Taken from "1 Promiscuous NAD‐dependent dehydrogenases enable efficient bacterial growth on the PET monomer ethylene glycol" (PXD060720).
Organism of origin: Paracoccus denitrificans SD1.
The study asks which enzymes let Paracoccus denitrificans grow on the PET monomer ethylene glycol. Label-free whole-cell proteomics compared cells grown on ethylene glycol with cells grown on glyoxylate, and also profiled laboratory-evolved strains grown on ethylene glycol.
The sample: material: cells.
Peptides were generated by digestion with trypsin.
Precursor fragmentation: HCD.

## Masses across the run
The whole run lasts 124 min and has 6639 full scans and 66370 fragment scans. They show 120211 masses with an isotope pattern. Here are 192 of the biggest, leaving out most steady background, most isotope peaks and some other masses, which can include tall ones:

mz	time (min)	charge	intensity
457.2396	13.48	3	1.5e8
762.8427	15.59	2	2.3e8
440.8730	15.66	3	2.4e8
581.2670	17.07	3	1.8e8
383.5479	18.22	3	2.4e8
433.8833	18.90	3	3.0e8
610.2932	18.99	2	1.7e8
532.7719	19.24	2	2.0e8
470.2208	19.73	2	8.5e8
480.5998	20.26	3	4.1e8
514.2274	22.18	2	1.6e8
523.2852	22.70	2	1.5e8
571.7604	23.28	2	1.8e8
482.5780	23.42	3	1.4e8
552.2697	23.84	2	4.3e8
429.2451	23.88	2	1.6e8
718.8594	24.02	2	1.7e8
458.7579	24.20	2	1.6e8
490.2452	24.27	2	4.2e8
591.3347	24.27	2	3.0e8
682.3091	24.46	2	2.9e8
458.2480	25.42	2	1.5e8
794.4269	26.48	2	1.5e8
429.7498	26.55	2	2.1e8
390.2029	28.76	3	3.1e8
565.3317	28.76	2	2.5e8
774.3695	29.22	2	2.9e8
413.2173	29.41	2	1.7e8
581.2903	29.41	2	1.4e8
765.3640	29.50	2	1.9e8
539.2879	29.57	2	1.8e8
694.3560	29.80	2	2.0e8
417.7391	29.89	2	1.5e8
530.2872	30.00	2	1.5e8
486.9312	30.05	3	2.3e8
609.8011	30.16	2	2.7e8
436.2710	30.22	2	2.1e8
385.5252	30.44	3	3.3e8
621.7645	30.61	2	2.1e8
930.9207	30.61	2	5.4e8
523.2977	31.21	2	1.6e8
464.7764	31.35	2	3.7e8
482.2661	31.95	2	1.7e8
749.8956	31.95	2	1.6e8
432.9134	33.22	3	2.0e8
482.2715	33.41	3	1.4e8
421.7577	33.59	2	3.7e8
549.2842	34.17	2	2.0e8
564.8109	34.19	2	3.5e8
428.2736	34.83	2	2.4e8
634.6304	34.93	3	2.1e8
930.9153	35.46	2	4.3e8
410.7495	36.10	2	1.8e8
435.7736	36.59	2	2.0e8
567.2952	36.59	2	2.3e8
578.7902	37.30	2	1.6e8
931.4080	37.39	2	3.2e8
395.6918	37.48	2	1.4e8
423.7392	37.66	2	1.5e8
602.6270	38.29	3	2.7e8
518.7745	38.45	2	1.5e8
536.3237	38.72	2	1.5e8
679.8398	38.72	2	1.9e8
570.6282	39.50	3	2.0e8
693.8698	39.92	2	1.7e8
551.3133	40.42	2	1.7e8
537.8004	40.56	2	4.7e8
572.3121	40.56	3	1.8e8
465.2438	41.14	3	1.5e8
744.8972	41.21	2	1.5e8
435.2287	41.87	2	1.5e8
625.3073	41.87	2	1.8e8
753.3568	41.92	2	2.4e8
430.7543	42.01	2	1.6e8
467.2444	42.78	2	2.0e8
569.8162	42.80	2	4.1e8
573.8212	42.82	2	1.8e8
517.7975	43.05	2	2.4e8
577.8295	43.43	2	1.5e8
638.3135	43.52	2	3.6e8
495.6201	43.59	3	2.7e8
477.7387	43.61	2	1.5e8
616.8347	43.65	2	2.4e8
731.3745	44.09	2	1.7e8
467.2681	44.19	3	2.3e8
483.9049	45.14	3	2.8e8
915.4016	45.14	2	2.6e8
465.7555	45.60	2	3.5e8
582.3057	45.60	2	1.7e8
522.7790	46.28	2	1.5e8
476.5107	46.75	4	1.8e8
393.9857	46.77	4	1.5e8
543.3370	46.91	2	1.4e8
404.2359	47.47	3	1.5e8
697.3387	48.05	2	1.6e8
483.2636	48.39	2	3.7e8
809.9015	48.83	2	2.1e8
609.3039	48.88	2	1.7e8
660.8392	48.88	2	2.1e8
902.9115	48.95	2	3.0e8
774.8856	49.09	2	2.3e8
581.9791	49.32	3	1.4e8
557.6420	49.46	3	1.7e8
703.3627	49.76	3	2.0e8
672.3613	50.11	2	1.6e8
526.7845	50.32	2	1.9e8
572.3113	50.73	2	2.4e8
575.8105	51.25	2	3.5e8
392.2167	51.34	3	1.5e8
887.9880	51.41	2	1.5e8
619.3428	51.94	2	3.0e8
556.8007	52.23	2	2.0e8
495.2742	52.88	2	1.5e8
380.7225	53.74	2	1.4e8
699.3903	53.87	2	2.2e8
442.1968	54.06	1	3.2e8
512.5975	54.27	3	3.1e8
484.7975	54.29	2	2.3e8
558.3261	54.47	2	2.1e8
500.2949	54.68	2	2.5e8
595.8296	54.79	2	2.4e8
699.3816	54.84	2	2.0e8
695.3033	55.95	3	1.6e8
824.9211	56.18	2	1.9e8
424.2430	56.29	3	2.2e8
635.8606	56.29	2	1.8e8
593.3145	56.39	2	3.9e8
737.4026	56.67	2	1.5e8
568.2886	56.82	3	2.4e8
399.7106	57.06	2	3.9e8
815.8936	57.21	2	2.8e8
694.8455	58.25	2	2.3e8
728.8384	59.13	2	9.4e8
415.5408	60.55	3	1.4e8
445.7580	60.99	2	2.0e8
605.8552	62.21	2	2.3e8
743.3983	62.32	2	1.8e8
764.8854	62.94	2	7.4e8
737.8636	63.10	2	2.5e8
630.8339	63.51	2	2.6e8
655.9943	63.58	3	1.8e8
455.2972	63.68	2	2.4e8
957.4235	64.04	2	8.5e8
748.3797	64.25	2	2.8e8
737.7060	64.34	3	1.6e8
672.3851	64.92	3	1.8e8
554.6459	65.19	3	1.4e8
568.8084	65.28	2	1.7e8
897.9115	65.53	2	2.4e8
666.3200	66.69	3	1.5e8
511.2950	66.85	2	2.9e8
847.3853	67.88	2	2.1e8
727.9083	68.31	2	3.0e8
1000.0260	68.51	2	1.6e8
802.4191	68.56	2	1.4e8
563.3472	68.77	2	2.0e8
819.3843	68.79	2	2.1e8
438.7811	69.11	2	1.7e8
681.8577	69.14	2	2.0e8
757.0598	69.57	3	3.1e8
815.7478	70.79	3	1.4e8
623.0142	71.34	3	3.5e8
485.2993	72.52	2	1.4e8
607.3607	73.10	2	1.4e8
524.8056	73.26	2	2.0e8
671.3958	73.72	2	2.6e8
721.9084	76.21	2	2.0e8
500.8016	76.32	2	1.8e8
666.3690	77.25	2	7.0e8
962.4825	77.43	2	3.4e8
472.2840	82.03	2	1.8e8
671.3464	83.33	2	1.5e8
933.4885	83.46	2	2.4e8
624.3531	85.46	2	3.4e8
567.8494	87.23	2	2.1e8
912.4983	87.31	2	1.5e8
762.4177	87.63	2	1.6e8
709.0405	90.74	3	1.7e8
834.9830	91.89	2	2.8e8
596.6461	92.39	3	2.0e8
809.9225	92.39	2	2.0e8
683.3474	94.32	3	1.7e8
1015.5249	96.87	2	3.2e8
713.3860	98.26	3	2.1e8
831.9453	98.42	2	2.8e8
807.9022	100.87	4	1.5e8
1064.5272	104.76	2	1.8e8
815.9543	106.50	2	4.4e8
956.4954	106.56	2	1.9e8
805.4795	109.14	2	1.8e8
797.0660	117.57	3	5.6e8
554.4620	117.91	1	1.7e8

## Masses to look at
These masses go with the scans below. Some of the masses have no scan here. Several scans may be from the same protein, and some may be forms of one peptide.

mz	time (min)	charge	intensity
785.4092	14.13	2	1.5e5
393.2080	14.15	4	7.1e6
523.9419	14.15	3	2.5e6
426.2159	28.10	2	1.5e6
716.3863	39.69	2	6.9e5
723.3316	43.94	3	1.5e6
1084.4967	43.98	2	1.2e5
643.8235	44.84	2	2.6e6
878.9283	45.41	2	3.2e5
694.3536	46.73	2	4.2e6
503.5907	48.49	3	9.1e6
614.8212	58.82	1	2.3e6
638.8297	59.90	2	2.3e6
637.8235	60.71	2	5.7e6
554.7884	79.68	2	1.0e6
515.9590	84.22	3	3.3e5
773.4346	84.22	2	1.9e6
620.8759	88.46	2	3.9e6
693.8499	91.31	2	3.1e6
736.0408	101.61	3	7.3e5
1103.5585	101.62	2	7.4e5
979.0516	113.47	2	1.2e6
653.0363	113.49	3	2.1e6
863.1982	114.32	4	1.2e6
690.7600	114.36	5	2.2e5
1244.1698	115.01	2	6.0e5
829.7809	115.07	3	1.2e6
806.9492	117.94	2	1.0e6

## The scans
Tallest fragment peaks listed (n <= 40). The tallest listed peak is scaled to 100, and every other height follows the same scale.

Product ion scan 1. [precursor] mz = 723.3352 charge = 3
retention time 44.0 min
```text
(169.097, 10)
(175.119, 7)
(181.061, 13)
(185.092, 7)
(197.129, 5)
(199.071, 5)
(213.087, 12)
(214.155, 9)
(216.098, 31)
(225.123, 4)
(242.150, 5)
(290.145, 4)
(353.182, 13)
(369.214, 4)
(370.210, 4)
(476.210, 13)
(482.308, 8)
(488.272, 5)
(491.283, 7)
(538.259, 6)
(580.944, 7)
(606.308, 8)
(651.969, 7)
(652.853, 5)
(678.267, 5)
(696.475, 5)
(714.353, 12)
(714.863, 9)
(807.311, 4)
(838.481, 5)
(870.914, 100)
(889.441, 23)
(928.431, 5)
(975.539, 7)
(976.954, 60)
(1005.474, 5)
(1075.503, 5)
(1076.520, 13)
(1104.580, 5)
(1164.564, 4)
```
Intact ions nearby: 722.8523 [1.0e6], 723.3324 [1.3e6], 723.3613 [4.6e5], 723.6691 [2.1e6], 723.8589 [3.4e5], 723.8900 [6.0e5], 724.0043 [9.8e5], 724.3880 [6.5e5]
Peak assignments: {"175.12": "y1", "290.15": "y2", "476.21": "y4", "678.27": "y6", "807.31": "y7", "870.91": "y15²⁺", "928.43": "y16²⁺", "976.95": "y17²⁺", "216.10": "b2", "199.07": "b2-NH3", "1005.47": "b9-NH3", "185.09": "internal PD-CO", "213.09": "internal PD"}
Suggested sequence: SQPDPMLRPEPLESDGEDR (highly likely, 90%)

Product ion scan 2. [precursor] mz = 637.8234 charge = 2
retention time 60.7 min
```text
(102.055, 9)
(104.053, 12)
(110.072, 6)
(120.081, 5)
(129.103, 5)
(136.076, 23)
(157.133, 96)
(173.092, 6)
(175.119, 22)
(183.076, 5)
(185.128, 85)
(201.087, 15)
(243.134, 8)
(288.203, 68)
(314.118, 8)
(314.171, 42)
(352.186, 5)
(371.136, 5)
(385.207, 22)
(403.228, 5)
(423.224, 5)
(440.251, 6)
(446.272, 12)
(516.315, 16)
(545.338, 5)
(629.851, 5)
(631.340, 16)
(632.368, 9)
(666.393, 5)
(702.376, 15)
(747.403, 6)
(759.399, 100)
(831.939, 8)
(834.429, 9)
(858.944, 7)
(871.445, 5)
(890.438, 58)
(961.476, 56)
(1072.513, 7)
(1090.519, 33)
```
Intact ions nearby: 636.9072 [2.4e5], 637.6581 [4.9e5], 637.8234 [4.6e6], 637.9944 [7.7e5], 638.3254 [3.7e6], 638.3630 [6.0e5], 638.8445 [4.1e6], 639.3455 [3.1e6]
Peak assignments: {"175.12": "y1", "288.20": "y2", "403.23": "y3", "516.32": "y4", "631.34": "y5", "702.38": "y6", "759.40": "y7", "890.44": "y8", "961.48": "y9", "1090.52": "y10", "185.13": "b2", "314.17": "b3", "385.21": "b4", "1072.51": "y10-H2O", "157.13": "a2", "173.09": "internal EA-CO", "183.08": "internal EA-H2O", "201.09": "internal EA", "243.13": "internal LE", "102.06": "immonium E", "104.05": "immonium M"}
Suggested sequence: ALEAMGADLDLR (almost certain, 99%)

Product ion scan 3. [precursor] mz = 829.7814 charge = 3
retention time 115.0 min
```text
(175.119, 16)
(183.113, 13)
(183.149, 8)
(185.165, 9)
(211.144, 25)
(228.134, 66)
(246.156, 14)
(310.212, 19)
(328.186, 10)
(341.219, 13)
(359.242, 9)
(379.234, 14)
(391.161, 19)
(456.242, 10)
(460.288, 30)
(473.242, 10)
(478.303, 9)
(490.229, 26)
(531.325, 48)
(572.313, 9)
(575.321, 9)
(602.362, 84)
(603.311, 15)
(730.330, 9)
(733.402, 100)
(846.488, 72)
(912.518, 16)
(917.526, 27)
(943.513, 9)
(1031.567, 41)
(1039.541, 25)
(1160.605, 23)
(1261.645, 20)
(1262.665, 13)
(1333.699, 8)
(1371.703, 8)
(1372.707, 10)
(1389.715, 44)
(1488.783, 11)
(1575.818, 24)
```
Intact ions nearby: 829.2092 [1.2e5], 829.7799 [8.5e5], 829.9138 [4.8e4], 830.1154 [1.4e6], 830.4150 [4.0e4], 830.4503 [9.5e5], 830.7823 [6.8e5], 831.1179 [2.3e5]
Peak assignments: {"175.12": "y1", "246.16": "y2", "359.24": "y3", "460.29": "y4", "531.33": "y5", "602.36": "y6", "733.40": "y7", "846.49": "y8", "917.53": "y9", "1031.57": "y10", "1160.61": "y11", "1389.72": "y14", "1488.78": "y15", "1575.82": "y16", "228.13": "b3", "341.22": "b4", "456.24": "b5", "603.31": "b6", "912.52": "b9", "1371.70": "y14-H2O", "575.32": "a6", "183.15": "internal PL-CO", "211.14": "internal PL", "310.21": "internal PLV", "328.19": "internal VID", "473.24": "internal IDFP", "1372.71": "y14-H2O isotope"}
Suggested sequence: GAVIDFPLVSVGATENALMAATLAR (almost certain, 99%)

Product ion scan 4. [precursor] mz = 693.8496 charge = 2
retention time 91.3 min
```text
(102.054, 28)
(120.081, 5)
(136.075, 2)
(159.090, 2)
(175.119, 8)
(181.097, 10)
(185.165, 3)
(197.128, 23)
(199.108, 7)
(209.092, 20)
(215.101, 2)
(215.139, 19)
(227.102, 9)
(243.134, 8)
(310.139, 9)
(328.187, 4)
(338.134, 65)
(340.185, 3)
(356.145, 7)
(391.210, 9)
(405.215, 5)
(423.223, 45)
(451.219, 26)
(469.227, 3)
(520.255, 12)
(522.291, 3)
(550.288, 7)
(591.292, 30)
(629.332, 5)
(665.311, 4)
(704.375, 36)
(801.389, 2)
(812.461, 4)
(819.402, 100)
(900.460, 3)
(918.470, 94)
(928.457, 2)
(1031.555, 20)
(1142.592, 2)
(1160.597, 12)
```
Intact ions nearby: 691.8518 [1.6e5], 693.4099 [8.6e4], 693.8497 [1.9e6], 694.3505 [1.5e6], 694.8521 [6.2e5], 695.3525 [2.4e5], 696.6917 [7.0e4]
Peak assignments: {"175.12": "y1", "391.21": "y3", "520.26": "y4", "591.29": "y5", "704.38": "y6", "819.40": "y7", "918.47": "y8", "1031.56": "y9", "1160.60": "y10", "629.33": "y11²⁺", "227.10": "b2", "356.15": "b3", "469.23": "b4", "801.39": "y7-H2O", "900.46": "y8-H2O", "1142.59": "y10-H2O", "209.09": "b2-H2O", "338.13": "b3-H2O", "451.22": "b4-H2O", "550.29": "b5-H2O", "665.31": "b6-H2O", "102.05": "a1", "199.11": "a2", "215.10": "internal VD", "215.14": "internal EI-CO", "243.13": "internal EI", "328.19": "internal IVD", "340.19": "internal PEI"}
Suggested sequence: EPEIVDLAECLR (highly likely, 90%)

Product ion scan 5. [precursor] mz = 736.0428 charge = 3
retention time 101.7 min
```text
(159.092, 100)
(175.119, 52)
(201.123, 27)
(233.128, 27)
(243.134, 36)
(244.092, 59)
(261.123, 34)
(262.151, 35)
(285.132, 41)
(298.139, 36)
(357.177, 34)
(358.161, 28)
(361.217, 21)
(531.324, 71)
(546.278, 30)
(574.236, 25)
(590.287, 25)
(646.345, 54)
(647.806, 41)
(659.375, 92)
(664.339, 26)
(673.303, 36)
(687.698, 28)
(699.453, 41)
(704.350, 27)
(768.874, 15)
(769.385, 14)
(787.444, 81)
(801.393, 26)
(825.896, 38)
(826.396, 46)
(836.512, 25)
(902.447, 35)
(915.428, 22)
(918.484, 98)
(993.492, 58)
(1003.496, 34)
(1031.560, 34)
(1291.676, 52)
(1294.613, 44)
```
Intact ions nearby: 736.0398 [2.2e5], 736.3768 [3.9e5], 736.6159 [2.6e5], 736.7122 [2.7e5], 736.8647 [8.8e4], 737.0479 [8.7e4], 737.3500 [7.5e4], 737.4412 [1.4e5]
Peak assignments: {"175.12": "y1", "262.15": "y2", "361.22": "y3", "531.32": "y5", "659.38": "y6", "787.44": "y7", "918.48": "y8", "1031.56": "y9", "1291.68": "y11", "646.35": "y11²⁺", "574.24": "b5", "673.30": "b6", "915.43": "b8", "298.14": "b3-H2O", "201.12": "internal SI", "233.13": "internal PY-CO", "243.13": "internal IE", "261.12": "internal PY", "358.16": "internal EEV"}
Suggested sequence: DSIEEVIEPYLMQQGLVSR (almost certain, 99%)

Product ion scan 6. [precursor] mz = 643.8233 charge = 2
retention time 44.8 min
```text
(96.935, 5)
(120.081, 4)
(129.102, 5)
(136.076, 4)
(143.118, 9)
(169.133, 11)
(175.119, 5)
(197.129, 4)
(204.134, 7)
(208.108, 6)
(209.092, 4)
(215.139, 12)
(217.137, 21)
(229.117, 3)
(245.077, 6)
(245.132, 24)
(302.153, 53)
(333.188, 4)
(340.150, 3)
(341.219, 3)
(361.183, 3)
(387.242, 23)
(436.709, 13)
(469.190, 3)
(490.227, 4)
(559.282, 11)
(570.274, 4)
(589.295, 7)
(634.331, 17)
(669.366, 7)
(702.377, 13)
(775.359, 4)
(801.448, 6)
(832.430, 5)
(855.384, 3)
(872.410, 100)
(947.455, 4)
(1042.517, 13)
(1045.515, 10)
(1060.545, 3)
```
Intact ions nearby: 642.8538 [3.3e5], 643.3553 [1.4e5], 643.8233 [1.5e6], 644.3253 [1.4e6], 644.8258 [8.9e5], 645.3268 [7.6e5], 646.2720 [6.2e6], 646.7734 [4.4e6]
Peak assignments: {"175.12": "y1", "333.19": "y3", "559.28": "y5", "775.36": "y7", "872.41": "y8", "436.71": "y8²⁺", "1042.52": "y10", "245.13": "b2", "302.15": "b3", "855.38": "y8-NH3", "217.14": "a2"}
Suggested sequence: LMGIPSEPEGTR (almost certain, 99%)
Likely interfering peptide: EIDEVLVEGER [z=2] - y3 361.18, y4 490.23, y5 589.30, y6 702.38, y7 801.45, y9 1045.52

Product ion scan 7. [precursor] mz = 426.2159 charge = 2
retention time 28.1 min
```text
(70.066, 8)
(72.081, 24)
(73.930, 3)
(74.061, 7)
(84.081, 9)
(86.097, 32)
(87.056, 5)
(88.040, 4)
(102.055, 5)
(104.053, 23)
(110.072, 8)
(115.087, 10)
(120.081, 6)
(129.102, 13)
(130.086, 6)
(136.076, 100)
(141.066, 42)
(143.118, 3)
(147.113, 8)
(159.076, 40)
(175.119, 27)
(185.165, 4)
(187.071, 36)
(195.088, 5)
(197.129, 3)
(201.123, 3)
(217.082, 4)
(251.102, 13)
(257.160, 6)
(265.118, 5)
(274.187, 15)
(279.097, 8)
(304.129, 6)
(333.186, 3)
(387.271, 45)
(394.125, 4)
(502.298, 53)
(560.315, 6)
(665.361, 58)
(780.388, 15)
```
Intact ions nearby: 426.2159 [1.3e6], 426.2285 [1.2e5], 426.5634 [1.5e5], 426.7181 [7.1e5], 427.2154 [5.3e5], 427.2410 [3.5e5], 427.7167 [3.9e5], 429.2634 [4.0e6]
Peak assignments: {"175.12": "y1", "274.19": "y2", "387.27": "y3", "502.30": "y4", "665.36": "y5", "333.19": "y5²⁺", "780.39": "y6", "187.07": "b2", "257.16": "y2-NH3", "159.08": "a2", "251.10": "internal DY-CO", "279.10": "internal DY", "394.13": "internal DYD", "72.08": "immonium V", "86.10": "immonium L/I", "88.04": "immonium D", "136.08": "immonium Y"}
Suggested sequence: ADYDIVR (almost certain, 99%)

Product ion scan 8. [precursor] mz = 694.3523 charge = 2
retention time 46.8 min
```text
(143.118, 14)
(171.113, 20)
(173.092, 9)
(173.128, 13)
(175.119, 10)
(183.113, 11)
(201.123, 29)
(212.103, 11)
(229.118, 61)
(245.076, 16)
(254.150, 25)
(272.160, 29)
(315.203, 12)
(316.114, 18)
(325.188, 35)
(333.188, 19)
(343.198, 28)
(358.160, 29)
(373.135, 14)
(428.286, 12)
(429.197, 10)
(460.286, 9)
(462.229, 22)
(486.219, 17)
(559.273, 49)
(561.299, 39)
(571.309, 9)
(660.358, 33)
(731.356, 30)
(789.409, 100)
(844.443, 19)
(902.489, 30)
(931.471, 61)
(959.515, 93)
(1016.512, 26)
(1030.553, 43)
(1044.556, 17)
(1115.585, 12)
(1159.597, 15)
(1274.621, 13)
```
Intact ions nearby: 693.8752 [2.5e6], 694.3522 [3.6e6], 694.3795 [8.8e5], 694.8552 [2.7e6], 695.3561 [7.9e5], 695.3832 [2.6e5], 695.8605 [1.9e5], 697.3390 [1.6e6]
Peak assignments: {"175.12": "y1", "333.19": "y3", "462.23": "y4", "561.30": "y5", "789.41": "y7", "902.49": "y8", "959.52": "y9", "1030.55": "y10", "1159.60": "y11", "1274.62": "y12", "229.12": "b2", "358.16": "b3", "429.20": "b4", "486.22": "b5", "201.12": "a2", "143.12": "internal GI-CO", "171.11": "internal GI", "245.08": "internal DE", "316.11": "internal DEA", "373.14": "internal DEAG"}
Suggested sequence: LDEAGIEVVETGR (highly likely, 90%)
Likely interfering peptide: VTAALRDGELWR [z=2] - b3 272.16, b4 343.20, y7 931.47, y8 1044.56

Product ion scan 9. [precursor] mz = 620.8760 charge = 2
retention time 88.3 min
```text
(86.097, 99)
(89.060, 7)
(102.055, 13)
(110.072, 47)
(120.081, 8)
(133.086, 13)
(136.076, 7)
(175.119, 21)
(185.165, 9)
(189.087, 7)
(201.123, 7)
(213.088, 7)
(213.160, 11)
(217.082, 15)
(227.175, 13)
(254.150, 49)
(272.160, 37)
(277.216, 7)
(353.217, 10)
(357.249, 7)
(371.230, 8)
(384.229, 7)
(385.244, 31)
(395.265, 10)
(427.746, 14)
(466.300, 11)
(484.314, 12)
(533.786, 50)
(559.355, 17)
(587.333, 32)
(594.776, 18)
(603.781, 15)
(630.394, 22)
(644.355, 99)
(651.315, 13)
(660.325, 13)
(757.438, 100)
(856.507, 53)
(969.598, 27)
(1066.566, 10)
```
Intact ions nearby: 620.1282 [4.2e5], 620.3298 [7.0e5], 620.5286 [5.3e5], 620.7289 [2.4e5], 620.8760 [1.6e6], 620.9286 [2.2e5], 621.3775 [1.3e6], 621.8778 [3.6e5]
Peak assignments: {"175.12": "y1", "587.33": "y5", "644.36": "y6", "757.44": "y7", "856.51": "y8", "969.60": "y9", "272.16": "b3", "385.24": "b4", "484.31": "b5", "254.15": "b3-H2O", "466.30": "b5-H2O", "357.25": "a4", "185.17": "internal LV-CO", "201.12": "internal SI", "213.16": "internal LV", "227.18": "internal IL", "86.10": "immonium L/I"}
Suggested sequence: ASILVLGPMLAR (almost certain, 99%)

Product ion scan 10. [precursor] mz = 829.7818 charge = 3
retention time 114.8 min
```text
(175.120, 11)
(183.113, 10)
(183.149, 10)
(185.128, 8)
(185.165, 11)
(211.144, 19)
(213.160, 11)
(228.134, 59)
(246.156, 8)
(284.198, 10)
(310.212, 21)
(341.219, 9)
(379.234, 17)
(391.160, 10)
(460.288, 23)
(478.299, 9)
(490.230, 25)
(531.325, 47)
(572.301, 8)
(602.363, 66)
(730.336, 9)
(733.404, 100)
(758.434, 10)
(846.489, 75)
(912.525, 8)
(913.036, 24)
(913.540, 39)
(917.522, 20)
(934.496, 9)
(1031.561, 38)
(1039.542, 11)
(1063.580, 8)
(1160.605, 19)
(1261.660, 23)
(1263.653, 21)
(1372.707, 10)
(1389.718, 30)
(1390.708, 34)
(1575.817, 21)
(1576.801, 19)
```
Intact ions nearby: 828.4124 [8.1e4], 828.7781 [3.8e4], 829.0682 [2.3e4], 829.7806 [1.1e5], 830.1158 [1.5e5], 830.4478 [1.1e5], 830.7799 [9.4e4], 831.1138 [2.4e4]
Same precursor as scan 3 and at about the same time. Recurring here: scan 3's y6, y7, y8, y9, y10, y11, y14 and y16.
Peak assignments: {"175.12": "y1", "246.16": "y2", "460.29": "y4", "531.33": "y5", "602.36": "y6", "733.40": "y7", "846.49": "y8", "917.52": "y9", "1031.56": "y10", "1160.61": "y11", "1261.66": "y12", "1389.72": "y14", "1575.82": "y16", "228.13": "b3", "341.22": "b4", "912.53": "b9", "572.30": "y11-NH3²⁺", "934.50": "y19-NH3²⁺", "183.15": "internal PL-CO", "185.13": "internal AL", "185.17": "internal VI-CO", "211.14": "internal PL", "213.16": "internal VI", "284.20": "internal AVI", "310.21": "internal PLV"}
Suggested sequence: GAVIDFPLVSVGATENALMAATLAR (almost certain, 99%)

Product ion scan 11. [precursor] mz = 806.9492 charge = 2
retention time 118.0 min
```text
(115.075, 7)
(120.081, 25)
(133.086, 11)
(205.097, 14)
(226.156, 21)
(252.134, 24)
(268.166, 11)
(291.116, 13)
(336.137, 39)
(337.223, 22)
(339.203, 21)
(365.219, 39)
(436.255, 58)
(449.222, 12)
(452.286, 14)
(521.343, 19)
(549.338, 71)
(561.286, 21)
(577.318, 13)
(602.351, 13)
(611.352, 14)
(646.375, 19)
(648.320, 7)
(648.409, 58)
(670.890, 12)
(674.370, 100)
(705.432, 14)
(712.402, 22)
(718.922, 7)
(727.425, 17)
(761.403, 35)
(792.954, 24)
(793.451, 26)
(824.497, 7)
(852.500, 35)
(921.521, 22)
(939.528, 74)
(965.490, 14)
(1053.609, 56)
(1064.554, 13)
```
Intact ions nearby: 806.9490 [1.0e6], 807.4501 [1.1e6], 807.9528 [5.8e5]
Peak assignments: none
Suggested sequence: unidentified

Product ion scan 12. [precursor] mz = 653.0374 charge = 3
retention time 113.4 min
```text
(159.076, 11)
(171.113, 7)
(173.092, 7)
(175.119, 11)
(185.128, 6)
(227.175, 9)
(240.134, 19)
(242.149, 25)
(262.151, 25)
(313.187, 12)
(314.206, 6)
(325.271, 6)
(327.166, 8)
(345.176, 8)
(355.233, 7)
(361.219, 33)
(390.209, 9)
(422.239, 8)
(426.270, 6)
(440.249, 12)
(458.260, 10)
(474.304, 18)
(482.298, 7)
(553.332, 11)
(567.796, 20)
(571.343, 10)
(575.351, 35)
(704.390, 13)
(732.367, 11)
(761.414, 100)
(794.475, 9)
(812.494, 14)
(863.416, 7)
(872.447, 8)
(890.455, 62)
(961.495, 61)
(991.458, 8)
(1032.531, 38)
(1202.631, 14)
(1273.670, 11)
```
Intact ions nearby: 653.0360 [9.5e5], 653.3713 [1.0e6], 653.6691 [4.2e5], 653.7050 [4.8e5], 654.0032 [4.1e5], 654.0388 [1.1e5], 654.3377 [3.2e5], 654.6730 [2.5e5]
Peak assignments: {"175.12": "y1", "262.15": "y2", "361.22": "y3", "474.30": "y4", "575.35": "y5", "704.39": "y6", "761.41": "y7", "890.46": "y8", "961.50": "y9", "1032.53": "y10", "1202.63": "y12", "1273.67": "y13", "159.08": "b2", "345.18": "b4", "458.26": "b5", "571.34": "b6", "812.49": "b9", "872.45": "y8-H2O", "240.13": "b3-H2O", "327.17": "b4-H2O", "440.25": "b5-H2O", "553.33": "b6-H2O", "794.48": "b9-H2O", "171.11": "internal GL", "185.13": "internal LA", "227.18": "internal LI", "242.15": "internal LAG", "313.19": "internal AGLA", "314.21": "internal SLI", "355.23": "internal ILAG"}
Suggested sequence: ASVSLILAGLAAEGETIVSR (almost certain, 99%)

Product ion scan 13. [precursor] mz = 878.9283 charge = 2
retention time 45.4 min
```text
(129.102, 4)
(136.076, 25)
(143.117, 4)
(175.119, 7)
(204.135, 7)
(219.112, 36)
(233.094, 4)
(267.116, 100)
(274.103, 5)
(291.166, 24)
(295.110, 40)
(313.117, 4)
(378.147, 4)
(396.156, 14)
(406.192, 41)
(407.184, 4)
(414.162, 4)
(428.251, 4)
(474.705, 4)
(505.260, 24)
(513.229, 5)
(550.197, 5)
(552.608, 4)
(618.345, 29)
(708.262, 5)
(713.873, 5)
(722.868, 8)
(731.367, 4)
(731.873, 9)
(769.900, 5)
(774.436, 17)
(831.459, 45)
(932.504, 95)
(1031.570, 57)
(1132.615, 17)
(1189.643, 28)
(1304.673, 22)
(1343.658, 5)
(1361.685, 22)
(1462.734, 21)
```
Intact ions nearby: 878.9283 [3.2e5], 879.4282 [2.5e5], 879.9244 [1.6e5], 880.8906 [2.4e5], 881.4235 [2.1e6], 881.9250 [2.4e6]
Peak assignments: none
Suggested sequence: no confident match

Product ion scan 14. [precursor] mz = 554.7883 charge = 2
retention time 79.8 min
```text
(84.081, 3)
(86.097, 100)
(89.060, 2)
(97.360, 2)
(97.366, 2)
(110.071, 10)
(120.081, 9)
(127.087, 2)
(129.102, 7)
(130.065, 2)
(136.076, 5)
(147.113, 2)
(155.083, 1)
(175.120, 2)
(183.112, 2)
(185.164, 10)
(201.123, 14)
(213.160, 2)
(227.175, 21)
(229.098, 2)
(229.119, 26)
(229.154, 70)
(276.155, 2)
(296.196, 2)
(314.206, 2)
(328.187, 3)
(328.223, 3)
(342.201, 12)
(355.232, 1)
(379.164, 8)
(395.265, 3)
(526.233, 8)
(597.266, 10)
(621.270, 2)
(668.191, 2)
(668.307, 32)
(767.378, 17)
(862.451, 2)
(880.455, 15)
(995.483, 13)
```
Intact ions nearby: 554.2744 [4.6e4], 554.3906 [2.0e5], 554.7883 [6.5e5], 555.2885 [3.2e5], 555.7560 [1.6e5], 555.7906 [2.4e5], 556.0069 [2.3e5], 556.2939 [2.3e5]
Peak assignments: {"147.11": "y1", "276.16": "y2", "379.16": "y3", "526.23": "y4", "597.27": "y5", "668.31": "y6", "767.38": "y7", "880.46": "y8", "995.48": "y9", "229.12": "b2", "342.20": "b3", "129.10": "y1-H2O", "862.45": "y8-H2O", "201.12": "a2", "314.21": "a3", "185.16": "internal LV-CO", "213.16": "internal LV", "328.19": "internal DLV", "355.23": "internal LVAA", "84.08": "immonium K-NH3", "86.10": "immonium L/I", "120.08": "immonium F"}
Suggested sequence: IDLVAAFCEK (highly likely, 90%)

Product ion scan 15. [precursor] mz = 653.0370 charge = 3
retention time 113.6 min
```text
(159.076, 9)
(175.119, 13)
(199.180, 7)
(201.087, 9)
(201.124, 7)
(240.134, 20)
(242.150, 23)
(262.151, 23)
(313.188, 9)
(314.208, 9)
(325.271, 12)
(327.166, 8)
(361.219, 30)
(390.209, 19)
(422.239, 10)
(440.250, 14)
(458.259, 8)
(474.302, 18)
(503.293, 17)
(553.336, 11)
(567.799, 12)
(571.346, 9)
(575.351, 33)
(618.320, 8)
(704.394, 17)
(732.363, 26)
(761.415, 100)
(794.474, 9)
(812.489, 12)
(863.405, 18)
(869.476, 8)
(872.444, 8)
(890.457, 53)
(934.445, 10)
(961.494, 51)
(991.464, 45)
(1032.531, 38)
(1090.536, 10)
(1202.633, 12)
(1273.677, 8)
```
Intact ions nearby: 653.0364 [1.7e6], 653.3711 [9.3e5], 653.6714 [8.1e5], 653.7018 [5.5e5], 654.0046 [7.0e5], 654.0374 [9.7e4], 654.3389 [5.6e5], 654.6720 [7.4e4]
Same precursor as scan 12 and at about the same time. Shared peaks include that scan's y5, y6, y7, y8, y9, y10, y12 and y13.
Peak assignments: {"175.12": "y1", "262.15": "y2", "361.22": "y3", "474.30": "y4", "575.35": "y5", "704.39": "y6", "761.42": "y7", "890.46": "y8", "961.49": "y9", "1032.53": "y10", "1202.63": "y12", "1273.68": "y13", "159.08": "b2", "458.26": "b5", "571.35": "b6", "812.49": "b9", "872.44": "y8-H2O", "240.13": "b3-H2O", "327.17": "b4-H2O", "440.25": "b5-H2O", "553.34": "b6-H2O", "794.47": "b9-H2O", "201.09": "internal AE", "201.12": "internal SL", "242.15": "internal LAG", "313.19": "internal AGLA", "314.21": "internal SLI"}
Suggested sequence: ASVSLILAGLAAEGETIVSR (almost certain, 99%)

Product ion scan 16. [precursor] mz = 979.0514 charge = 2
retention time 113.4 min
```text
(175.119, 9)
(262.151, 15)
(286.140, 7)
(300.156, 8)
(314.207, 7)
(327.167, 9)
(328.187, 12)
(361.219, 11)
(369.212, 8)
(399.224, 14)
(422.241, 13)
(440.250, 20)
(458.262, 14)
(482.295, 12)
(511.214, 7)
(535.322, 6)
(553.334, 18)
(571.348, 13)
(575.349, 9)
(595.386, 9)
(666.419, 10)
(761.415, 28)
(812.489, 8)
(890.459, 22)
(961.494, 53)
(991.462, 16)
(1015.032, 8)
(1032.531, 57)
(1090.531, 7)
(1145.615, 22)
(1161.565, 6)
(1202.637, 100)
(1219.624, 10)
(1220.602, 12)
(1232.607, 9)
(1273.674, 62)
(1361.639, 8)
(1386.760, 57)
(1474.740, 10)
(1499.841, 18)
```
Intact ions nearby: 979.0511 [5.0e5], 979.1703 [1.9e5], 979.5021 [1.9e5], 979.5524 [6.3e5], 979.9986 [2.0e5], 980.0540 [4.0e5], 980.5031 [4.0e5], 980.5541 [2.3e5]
The same neutral mass as scan 15, at another charge and at about the same time. Recurring here: scan 15's y3, y5, y7, y8, y9, y10, y12 and y13.
Peak assignments: {"175.12": "y1", "262.15": "y2", "361.22": "y3", "575.35": "y5", "761.42": "y7", "890.46": "y8", "961.49": "y9", "1032.53": "y10", "1145.62": "y11", "1202.64": "y12", "1273.67": "y13", "1386.76": "y14", "1499.84": "y15", "458.26": "b5", "571.35": "b6", "812.49": "b9", "327.17": "b4-H2O", "440.25": "b5-H2O", "553.33": "b6-H2O", "666.42": "b7-H2O", "314.21": "internal SLI"}
Suggested sequence: ASVSLILAGLAAEGETIVSR (almost certain, 99%)

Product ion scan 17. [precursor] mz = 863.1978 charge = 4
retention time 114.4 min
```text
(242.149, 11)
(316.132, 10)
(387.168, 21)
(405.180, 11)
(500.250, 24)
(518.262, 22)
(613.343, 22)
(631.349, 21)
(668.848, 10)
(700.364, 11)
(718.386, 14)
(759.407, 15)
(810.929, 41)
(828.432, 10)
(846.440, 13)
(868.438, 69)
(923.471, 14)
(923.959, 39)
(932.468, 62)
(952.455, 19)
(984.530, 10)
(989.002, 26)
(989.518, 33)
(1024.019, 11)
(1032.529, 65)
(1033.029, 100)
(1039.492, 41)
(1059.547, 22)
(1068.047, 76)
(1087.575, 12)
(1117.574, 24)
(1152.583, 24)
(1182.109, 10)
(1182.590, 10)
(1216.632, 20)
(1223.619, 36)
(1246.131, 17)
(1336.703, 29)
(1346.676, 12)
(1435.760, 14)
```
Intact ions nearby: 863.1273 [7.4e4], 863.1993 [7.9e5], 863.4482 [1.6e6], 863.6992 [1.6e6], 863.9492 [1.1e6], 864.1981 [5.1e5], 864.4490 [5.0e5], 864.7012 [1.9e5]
Peak assignments: {"500.25": "y4", "613.34": "y5", "952.46": "y8", "1039.49": "y9", "1152.58": "y10", "1223.62": "y11", "1336.70": "y12", "668.85": "y12²⁺", "1435.76": "y13", "718.39": "y13²⁺", "810.93": "y15²⁺", "868.44": "y16²⁺", "932.47": "y17²⁺", "989.00": "y18²⁺", "1032.53": "y19²⁺", "1068.05": "y20²⁺", "1117.57": "y21²⁺", "1182.11": "y22²⁺", "1246.13": "y24²⁺", "405.18": "b4", "518.26": "b5", "631.35": "b6", "759.41": "b7", "846.44": "b8", "1087.58": "b11", "1216.63": "b12", "923.47": "y17-H2O²⁺", "923.96": "y17-NH3²⁺", "1024.02": "y19-NH3²⁺", "1059.55": "y20-NH3²⁺", "316.13": "b3-H2O", "387.17": "b4-H2O", "828.43": "b8-H2O", "242.15": "internal LQ", "1033.03": "y19²⁺ isotope"}
Suggested sequence: TMTALLQSLGAEVASLQDGQVLALSSHDLTSHR (almost certain, 99%)

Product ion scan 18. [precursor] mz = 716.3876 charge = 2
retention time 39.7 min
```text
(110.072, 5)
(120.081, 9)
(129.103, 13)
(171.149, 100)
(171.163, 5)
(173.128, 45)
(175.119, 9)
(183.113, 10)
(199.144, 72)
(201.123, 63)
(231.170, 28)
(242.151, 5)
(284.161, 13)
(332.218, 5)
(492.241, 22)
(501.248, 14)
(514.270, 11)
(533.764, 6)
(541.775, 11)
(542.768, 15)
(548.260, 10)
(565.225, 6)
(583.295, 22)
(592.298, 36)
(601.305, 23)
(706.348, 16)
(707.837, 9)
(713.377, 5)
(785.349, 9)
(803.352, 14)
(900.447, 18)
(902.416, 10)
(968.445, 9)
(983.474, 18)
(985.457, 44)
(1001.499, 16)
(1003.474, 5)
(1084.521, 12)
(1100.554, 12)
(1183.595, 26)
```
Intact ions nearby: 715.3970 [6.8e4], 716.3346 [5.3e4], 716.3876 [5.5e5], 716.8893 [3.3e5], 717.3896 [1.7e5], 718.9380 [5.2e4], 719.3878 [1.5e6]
Peak assignments: none
Suggested sequence: no confident match

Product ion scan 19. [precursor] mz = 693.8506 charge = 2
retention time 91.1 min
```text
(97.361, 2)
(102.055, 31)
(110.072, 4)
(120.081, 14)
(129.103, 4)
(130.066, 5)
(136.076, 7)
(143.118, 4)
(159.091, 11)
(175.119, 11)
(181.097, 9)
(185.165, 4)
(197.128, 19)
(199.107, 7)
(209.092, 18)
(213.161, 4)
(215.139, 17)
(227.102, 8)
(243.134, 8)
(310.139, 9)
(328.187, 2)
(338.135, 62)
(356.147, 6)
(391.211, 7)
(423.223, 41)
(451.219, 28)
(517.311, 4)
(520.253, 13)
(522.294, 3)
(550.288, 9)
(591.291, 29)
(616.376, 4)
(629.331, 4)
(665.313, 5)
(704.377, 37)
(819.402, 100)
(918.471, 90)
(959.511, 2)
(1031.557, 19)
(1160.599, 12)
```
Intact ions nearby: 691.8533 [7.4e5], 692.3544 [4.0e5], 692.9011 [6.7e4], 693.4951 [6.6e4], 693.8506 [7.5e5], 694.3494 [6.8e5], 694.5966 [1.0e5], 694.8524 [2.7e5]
The same precursor as scan 4 and at about the same time. Recurring here: scan 4's y4, y5, y6, y7, y8, y9, y10 and y11²⁺.
Peak assignments: {"175.12": "y1", "391.21": "y3", "520.25": "y4", "591.29": "y5", "704.38": "y6", "819.40": "y7", "918.47": "y8", "1031.56": "y9", "1160.60": "y10", "629.33": "y11²⁺", "227.10": "b2", "356.15": "b3", "209.09": "b2-H2O", "338.14": "b3-H2O", "451.22": "b4-H2O", "550.29": "b5-H2O", "665.31": "b6-H2O", "102.06": "a1", "199.11": "a2", "185.17": "internal IV-CO", "213.16": "internal IV", "215.14": "internal EI-CO", "243.13": "internal EI", "328.19": "internal IVD"}
Suggested sequence: EPEIVDLAECLR (highly likely, 90%)

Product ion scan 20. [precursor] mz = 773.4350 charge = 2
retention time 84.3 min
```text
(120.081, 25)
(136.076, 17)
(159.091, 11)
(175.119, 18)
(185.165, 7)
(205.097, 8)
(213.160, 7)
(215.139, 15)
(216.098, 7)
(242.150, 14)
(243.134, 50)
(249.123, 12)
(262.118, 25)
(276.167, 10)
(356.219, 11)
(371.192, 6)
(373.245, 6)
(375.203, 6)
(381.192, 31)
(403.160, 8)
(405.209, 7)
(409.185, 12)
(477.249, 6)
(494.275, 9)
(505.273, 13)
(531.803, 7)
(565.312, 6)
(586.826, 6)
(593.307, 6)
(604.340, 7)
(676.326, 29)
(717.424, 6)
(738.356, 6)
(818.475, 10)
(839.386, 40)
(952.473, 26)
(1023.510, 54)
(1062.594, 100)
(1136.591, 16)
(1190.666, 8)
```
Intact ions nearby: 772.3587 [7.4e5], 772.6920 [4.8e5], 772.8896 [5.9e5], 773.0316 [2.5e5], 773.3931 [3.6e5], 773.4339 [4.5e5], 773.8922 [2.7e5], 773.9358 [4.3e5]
Peak assignments: {"175.12": "y1", "276.17": "y2", "505.27": "y5", "604.34": "y6", "717.42": "y7", "818.48": "y8", "1062.59": "y10", "531.80": "y10²⁺", "1190.67": "y11", "243.13": "b2", "356.22": "b3", "586.83": "y11-H2O²⁺", "215.14": "a2", "185.17": "internal LV-CO", "213.16": "internal LV", "242.15": "internal LQ", "249.12": "internal FT", "371.19": "internal ELQ", "120.08": "immonium F"}
Suggested sequence: IELQPFTLVGATTR (almost certain, 99%)
Likely interfering peptide: FGGFIALYGVDETR [z=2] - b2 205.10, b3 262.12, y3 405.21, b4 409.19, b6 593.31, y6 676.33, y7 839.39, y8 952.47, y9 1023.51, y10 1136.59

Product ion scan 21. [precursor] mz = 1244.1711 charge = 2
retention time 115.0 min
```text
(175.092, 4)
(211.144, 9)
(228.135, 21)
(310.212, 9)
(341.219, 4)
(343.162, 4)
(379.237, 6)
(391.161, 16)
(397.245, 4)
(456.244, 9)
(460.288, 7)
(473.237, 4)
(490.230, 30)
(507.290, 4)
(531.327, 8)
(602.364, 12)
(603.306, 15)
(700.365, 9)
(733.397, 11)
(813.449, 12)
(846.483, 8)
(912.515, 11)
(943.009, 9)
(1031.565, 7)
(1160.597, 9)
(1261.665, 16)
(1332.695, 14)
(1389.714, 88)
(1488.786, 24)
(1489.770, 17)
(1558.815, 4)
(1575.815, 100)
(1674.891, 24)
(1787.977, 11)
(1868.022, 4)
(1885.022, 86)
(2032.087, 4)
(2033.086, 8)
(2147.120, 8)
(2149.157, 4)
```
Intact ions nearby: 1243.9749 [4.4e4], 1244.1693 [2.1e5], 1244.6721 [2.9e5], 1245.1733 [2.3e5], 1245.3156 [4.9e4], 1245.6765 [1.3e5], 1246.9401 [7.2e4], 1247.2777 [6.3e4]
The same neutral mass as scan 10, in a different charge state and at about the same time. The peaks in common include scan 10's y6, y7, y8, y10, y11, y12, y14 and y16.
Peak assignments: {"460.29": "y4", "531.33": "y5", "602.36": "y6", "733.40": "y7", "846.48": "y8", "1031.57": "y10", "1160.60": "y11", "1261.67": "y12", "1332.70": "y13", "1389.71": "y14", "1488.79": "y15", "1575.82": "y16", "1674.89": "y17", "1787.98": "y18", "1885.02": "y19", "943.01": "y19²⁺", "2032.09": "y20", "2147.12": "y21", "228.14": "b3", "341.22": "b4", "456.24": "b5", "603.31": "b6", "700.37": "b7", "813.45": "b8", "912.52": "b9", "211.14": "internal PL", "310.21": "internal PLV", "397.25": "internal PLVS", "473.24": "internal IDFP", "2033.09": "y20 isotope"}
Suggested sequence: GAVIDFPLVSVGATENALMAATLAR (almost certain, 99%)

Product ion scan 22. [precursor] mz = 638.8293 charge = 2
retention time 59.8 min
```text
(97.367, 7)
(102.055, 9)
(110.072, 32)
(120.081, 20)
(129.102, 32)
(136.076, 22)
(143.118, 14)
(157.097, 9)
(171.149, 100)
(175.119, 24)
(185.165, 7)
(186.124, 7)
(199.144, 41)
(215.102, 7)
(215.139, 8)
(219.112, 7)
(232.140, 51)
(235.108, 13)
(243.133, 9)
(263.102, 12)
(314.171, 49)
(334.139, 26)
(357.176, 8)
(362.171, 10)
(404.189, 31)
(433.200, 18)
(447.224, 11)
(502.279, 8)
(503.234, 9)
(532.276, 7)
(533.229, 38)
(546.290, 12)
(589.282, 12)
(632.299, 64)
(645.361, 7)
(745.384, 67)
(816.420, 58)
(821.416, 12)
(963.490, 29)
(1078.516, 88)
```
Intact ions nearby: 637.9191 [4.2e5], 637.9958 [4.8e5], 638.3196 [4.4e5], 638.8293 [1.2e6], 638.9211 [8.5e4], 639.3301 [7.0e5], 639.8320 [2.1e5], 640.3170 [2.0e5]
Peak assignments: {"175.12": "y1", "232.14": "y2", "404.19": "y4", "533.23": "y5", "632.30": "y6", "745.38": "y7", "816.42": "y8", "963.49": "y9", "1078.52": "y10", "199.14": "b2", "314.17": "b3", "532.28": "b5", "645.36": "b6", "171.15": "a2", "215.10": "internal VD", "219.11": "internal FA", "235.11": "internal DF-CO", "263.10": "internal DF", "334.14": "internal DFA", "362.17": "internal VDF", "447.22": "internal DFAL", "102.06": "immonium E", "120.08": "immonium F"}
Suggested sequence: VVDFALVEGDGR (almost certain, 99%)

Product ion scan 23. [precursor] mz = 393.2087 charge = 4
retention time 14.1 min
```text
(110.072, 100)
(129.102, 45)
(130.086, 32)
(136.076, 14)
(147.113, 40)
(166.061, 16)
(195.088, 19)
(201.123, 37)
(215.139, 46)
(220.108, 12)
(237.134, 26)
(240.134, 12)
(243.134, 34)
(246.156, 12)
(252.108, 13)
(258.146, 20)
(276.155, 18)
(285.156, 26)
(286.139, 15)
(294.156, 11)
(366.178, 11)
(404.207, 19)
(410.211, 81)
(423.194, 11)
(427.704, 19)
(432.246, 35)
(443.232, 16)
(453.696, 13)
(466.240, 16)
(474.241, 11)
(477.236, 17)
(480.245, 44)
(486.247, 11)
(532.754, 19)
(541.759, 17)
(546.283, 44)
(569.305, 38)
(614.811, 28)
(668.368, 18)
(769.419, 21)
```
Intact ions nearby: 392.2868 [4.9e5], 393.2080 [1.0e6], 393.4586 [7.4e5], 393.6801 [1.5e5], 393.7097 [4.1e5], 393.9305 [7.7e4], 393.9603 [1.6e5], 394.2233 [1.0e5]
Peak assignments: {"147.11": "y1", "276.16": "y2", "432.25": "y4", "569.31": "y5", "285.16": "y5²⁺", "668.37": "y6", "769.42": "y7", "546.28": "y11²⁺", "614.81": "y12²⁺", "410.21": "y12³⁺", "443.23": "y13³⁺", "486.25": "y14³⁺", "243.13": "b2", "240.13": "b4²⁺", "129.10": "y1-H2O", "130.09": "y1-NH3", "258.15": "y2-H2O", "215.14": "a2", "195.09": "internal HG", "201.12": "internal TV", "237.13": "internal VH", "252.11": "internal HGG", "286.14": "internal GVE", "294.16": "internal VHG", "366.18": "internal EVH", "110.07": "immonium H"}
Suggested sequence: IEVHGGHATVHGVEK (almost certain, 99%)

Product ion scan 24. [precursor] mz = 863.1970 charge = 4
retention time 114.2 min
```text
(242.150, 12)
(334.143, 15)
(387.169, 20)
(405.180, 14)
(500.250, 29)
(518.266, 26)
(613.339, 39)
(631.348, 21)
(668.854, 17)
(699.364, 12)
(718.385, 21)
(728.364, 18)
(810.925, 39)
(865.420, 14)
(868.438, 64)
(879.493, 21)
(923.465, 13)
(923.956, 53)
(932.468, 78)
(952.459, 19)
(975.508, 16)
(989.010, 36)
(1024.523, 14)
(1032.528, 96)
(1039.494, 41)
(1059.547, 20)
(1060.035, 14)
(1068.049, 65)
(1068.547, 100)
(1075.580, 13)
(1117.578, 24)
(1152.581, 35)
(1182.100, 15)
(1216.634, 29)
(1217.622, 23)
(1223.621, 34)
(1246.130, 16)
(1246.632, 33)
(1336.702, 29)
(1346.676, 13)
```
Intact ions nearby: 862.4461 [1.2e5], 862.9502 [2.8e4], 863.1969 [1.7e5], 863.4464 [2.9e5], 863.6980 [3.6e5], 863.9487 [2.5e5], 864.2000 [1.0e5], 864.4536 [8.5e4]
The same precursor as scan 17 and at about the same time. The peaks in common include that scan's y16²⁺, y17²⁺, y18²⁺, y19²⁺, y20²⁺, y21²⁺, y22²⁺ and y24²⁺.
Peak assignments: {"500.25": "y4", "613.34": "y5", "728.36": "y6", "865.42": "y7", "952.46": "y8", "1039.49": "y9", "1152.58": "y10", "1223.62": "y11", "1336.70": "y12", "668.85": "y12²⁺", "718.39": "y13²⁺", "810.93": "y15²⁺", "868.44": "y16²⁺", "932.47": "y17²⁺", "989.01": "y18²⁺", "1032.53": "y19²⁺", "1068.05": "y20²⁺", "1117.58": "y21²⁺", "1182.10": "y22²⁺", "1217.62": "y23²⁺", "1246.13": "y24²⁺", "334.14": "b3", "405.18": "b4", "518.27": "b5", "631.35": "b6", "1216.63": "b12", "923.47": "y17-H2O²⁺", "923.96": "y17-NH3²⁺", "1059.55": "y20-NH3²⁺", "387.17": "b4-H2O", "242.15": "internal LQ", "1068.55": "y20²⁺ isotope", "1246.63": "y24²⁺ isotope"}
Suggested sequence: TMTALLQSLGAEVASLQDGQVLALSSHDLTSHR (almost certain, 99%)

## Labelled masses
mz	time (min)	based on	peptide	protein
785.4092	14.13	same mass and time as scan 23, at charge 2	IEVHGGHATVHGVEK	murA
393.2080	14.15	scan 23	IEVHGGHATVHGVEK	murA
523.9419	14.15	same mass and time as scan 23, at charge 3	IEVHGGHATVHGVEK	murA
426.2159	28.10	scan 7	ADYDIVR	murA
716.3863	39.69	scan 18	unknown	-
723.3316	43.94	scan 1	SQPDPMLRPEPLESDGEDR	ruvB
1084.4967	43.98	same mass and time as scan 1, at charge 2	SQPDPMLRPEPLESDGEDR	ruvB
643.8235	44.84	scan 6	LMGIPSEPEGTR	ruvB
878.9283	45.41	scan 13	unknown	-
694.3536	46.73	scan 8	LDEAGIEVVETGR	murA
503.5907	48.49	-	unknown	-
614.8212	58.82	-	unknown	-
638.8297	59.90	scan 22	VVDFALVEGDGR	ruvB
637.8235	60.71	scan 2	ALEAMGADLDLR	murA
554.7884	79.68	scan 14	IDLVAAFCEK	murA
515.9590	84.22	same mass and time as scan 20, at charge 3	IELQPFTLVGATTR	ruvB
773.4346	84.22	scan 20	IELQPFTLVGATTR	ruvB
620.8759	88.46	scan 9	ASILVLGPMLAR	murA
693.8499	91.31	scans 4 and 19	EPEIVDLAECLR	murA
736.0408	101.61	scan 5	DSIEEVIEPYLMQQGLVSR	ruvB
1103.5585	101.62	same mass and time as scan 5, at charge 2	DSIEEVIEPYLMQQGLVSR	ruvB
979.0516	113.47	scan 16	ASVSLILAGLAAEGETIVSR	murA
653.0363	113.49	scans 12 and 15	ASVSLILAGLAAEGETIVSR	murA
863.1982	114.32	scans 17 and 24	TMTALLQSLGAEVASLQDGQVLALSSHDLTSHR	murA
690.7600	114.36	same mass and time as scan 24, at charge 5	TMTALLQSLGAEVASLQDGQVLALSSHDLTSHR	murA
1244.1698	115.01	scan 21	GAVIDFPLVSVGATENALMAATLAR	murA
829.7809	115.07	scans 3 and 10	GAVIDFPLVSVGATENALMAATLAR	murA
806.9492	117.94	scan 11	unknown	-

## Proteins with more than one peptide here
- Scans 1, 5, 6, 20 and 22: 5 peptides of Holliday junction branch migration complex subunit RuvB (ruvB, A1AZW1). These scans cover residues 2-20, 149-162, 198-209, 229-240 and 294-312 of its 341 residues.
- Scans 2, 3, 4, 7, 8, 9, 10, 12, 14, 15, 16, 17, 19, 21, 23 and 24: 10 peptides of UDP-N-acetylglucosamine 1-carboxyvinyltransferase (murA, A1B3F9). These scans cover residues 52-91, 95-106, 131-142, 157-181, 192-203, 260-282, 349-363 and 376-395 of its 426 residues.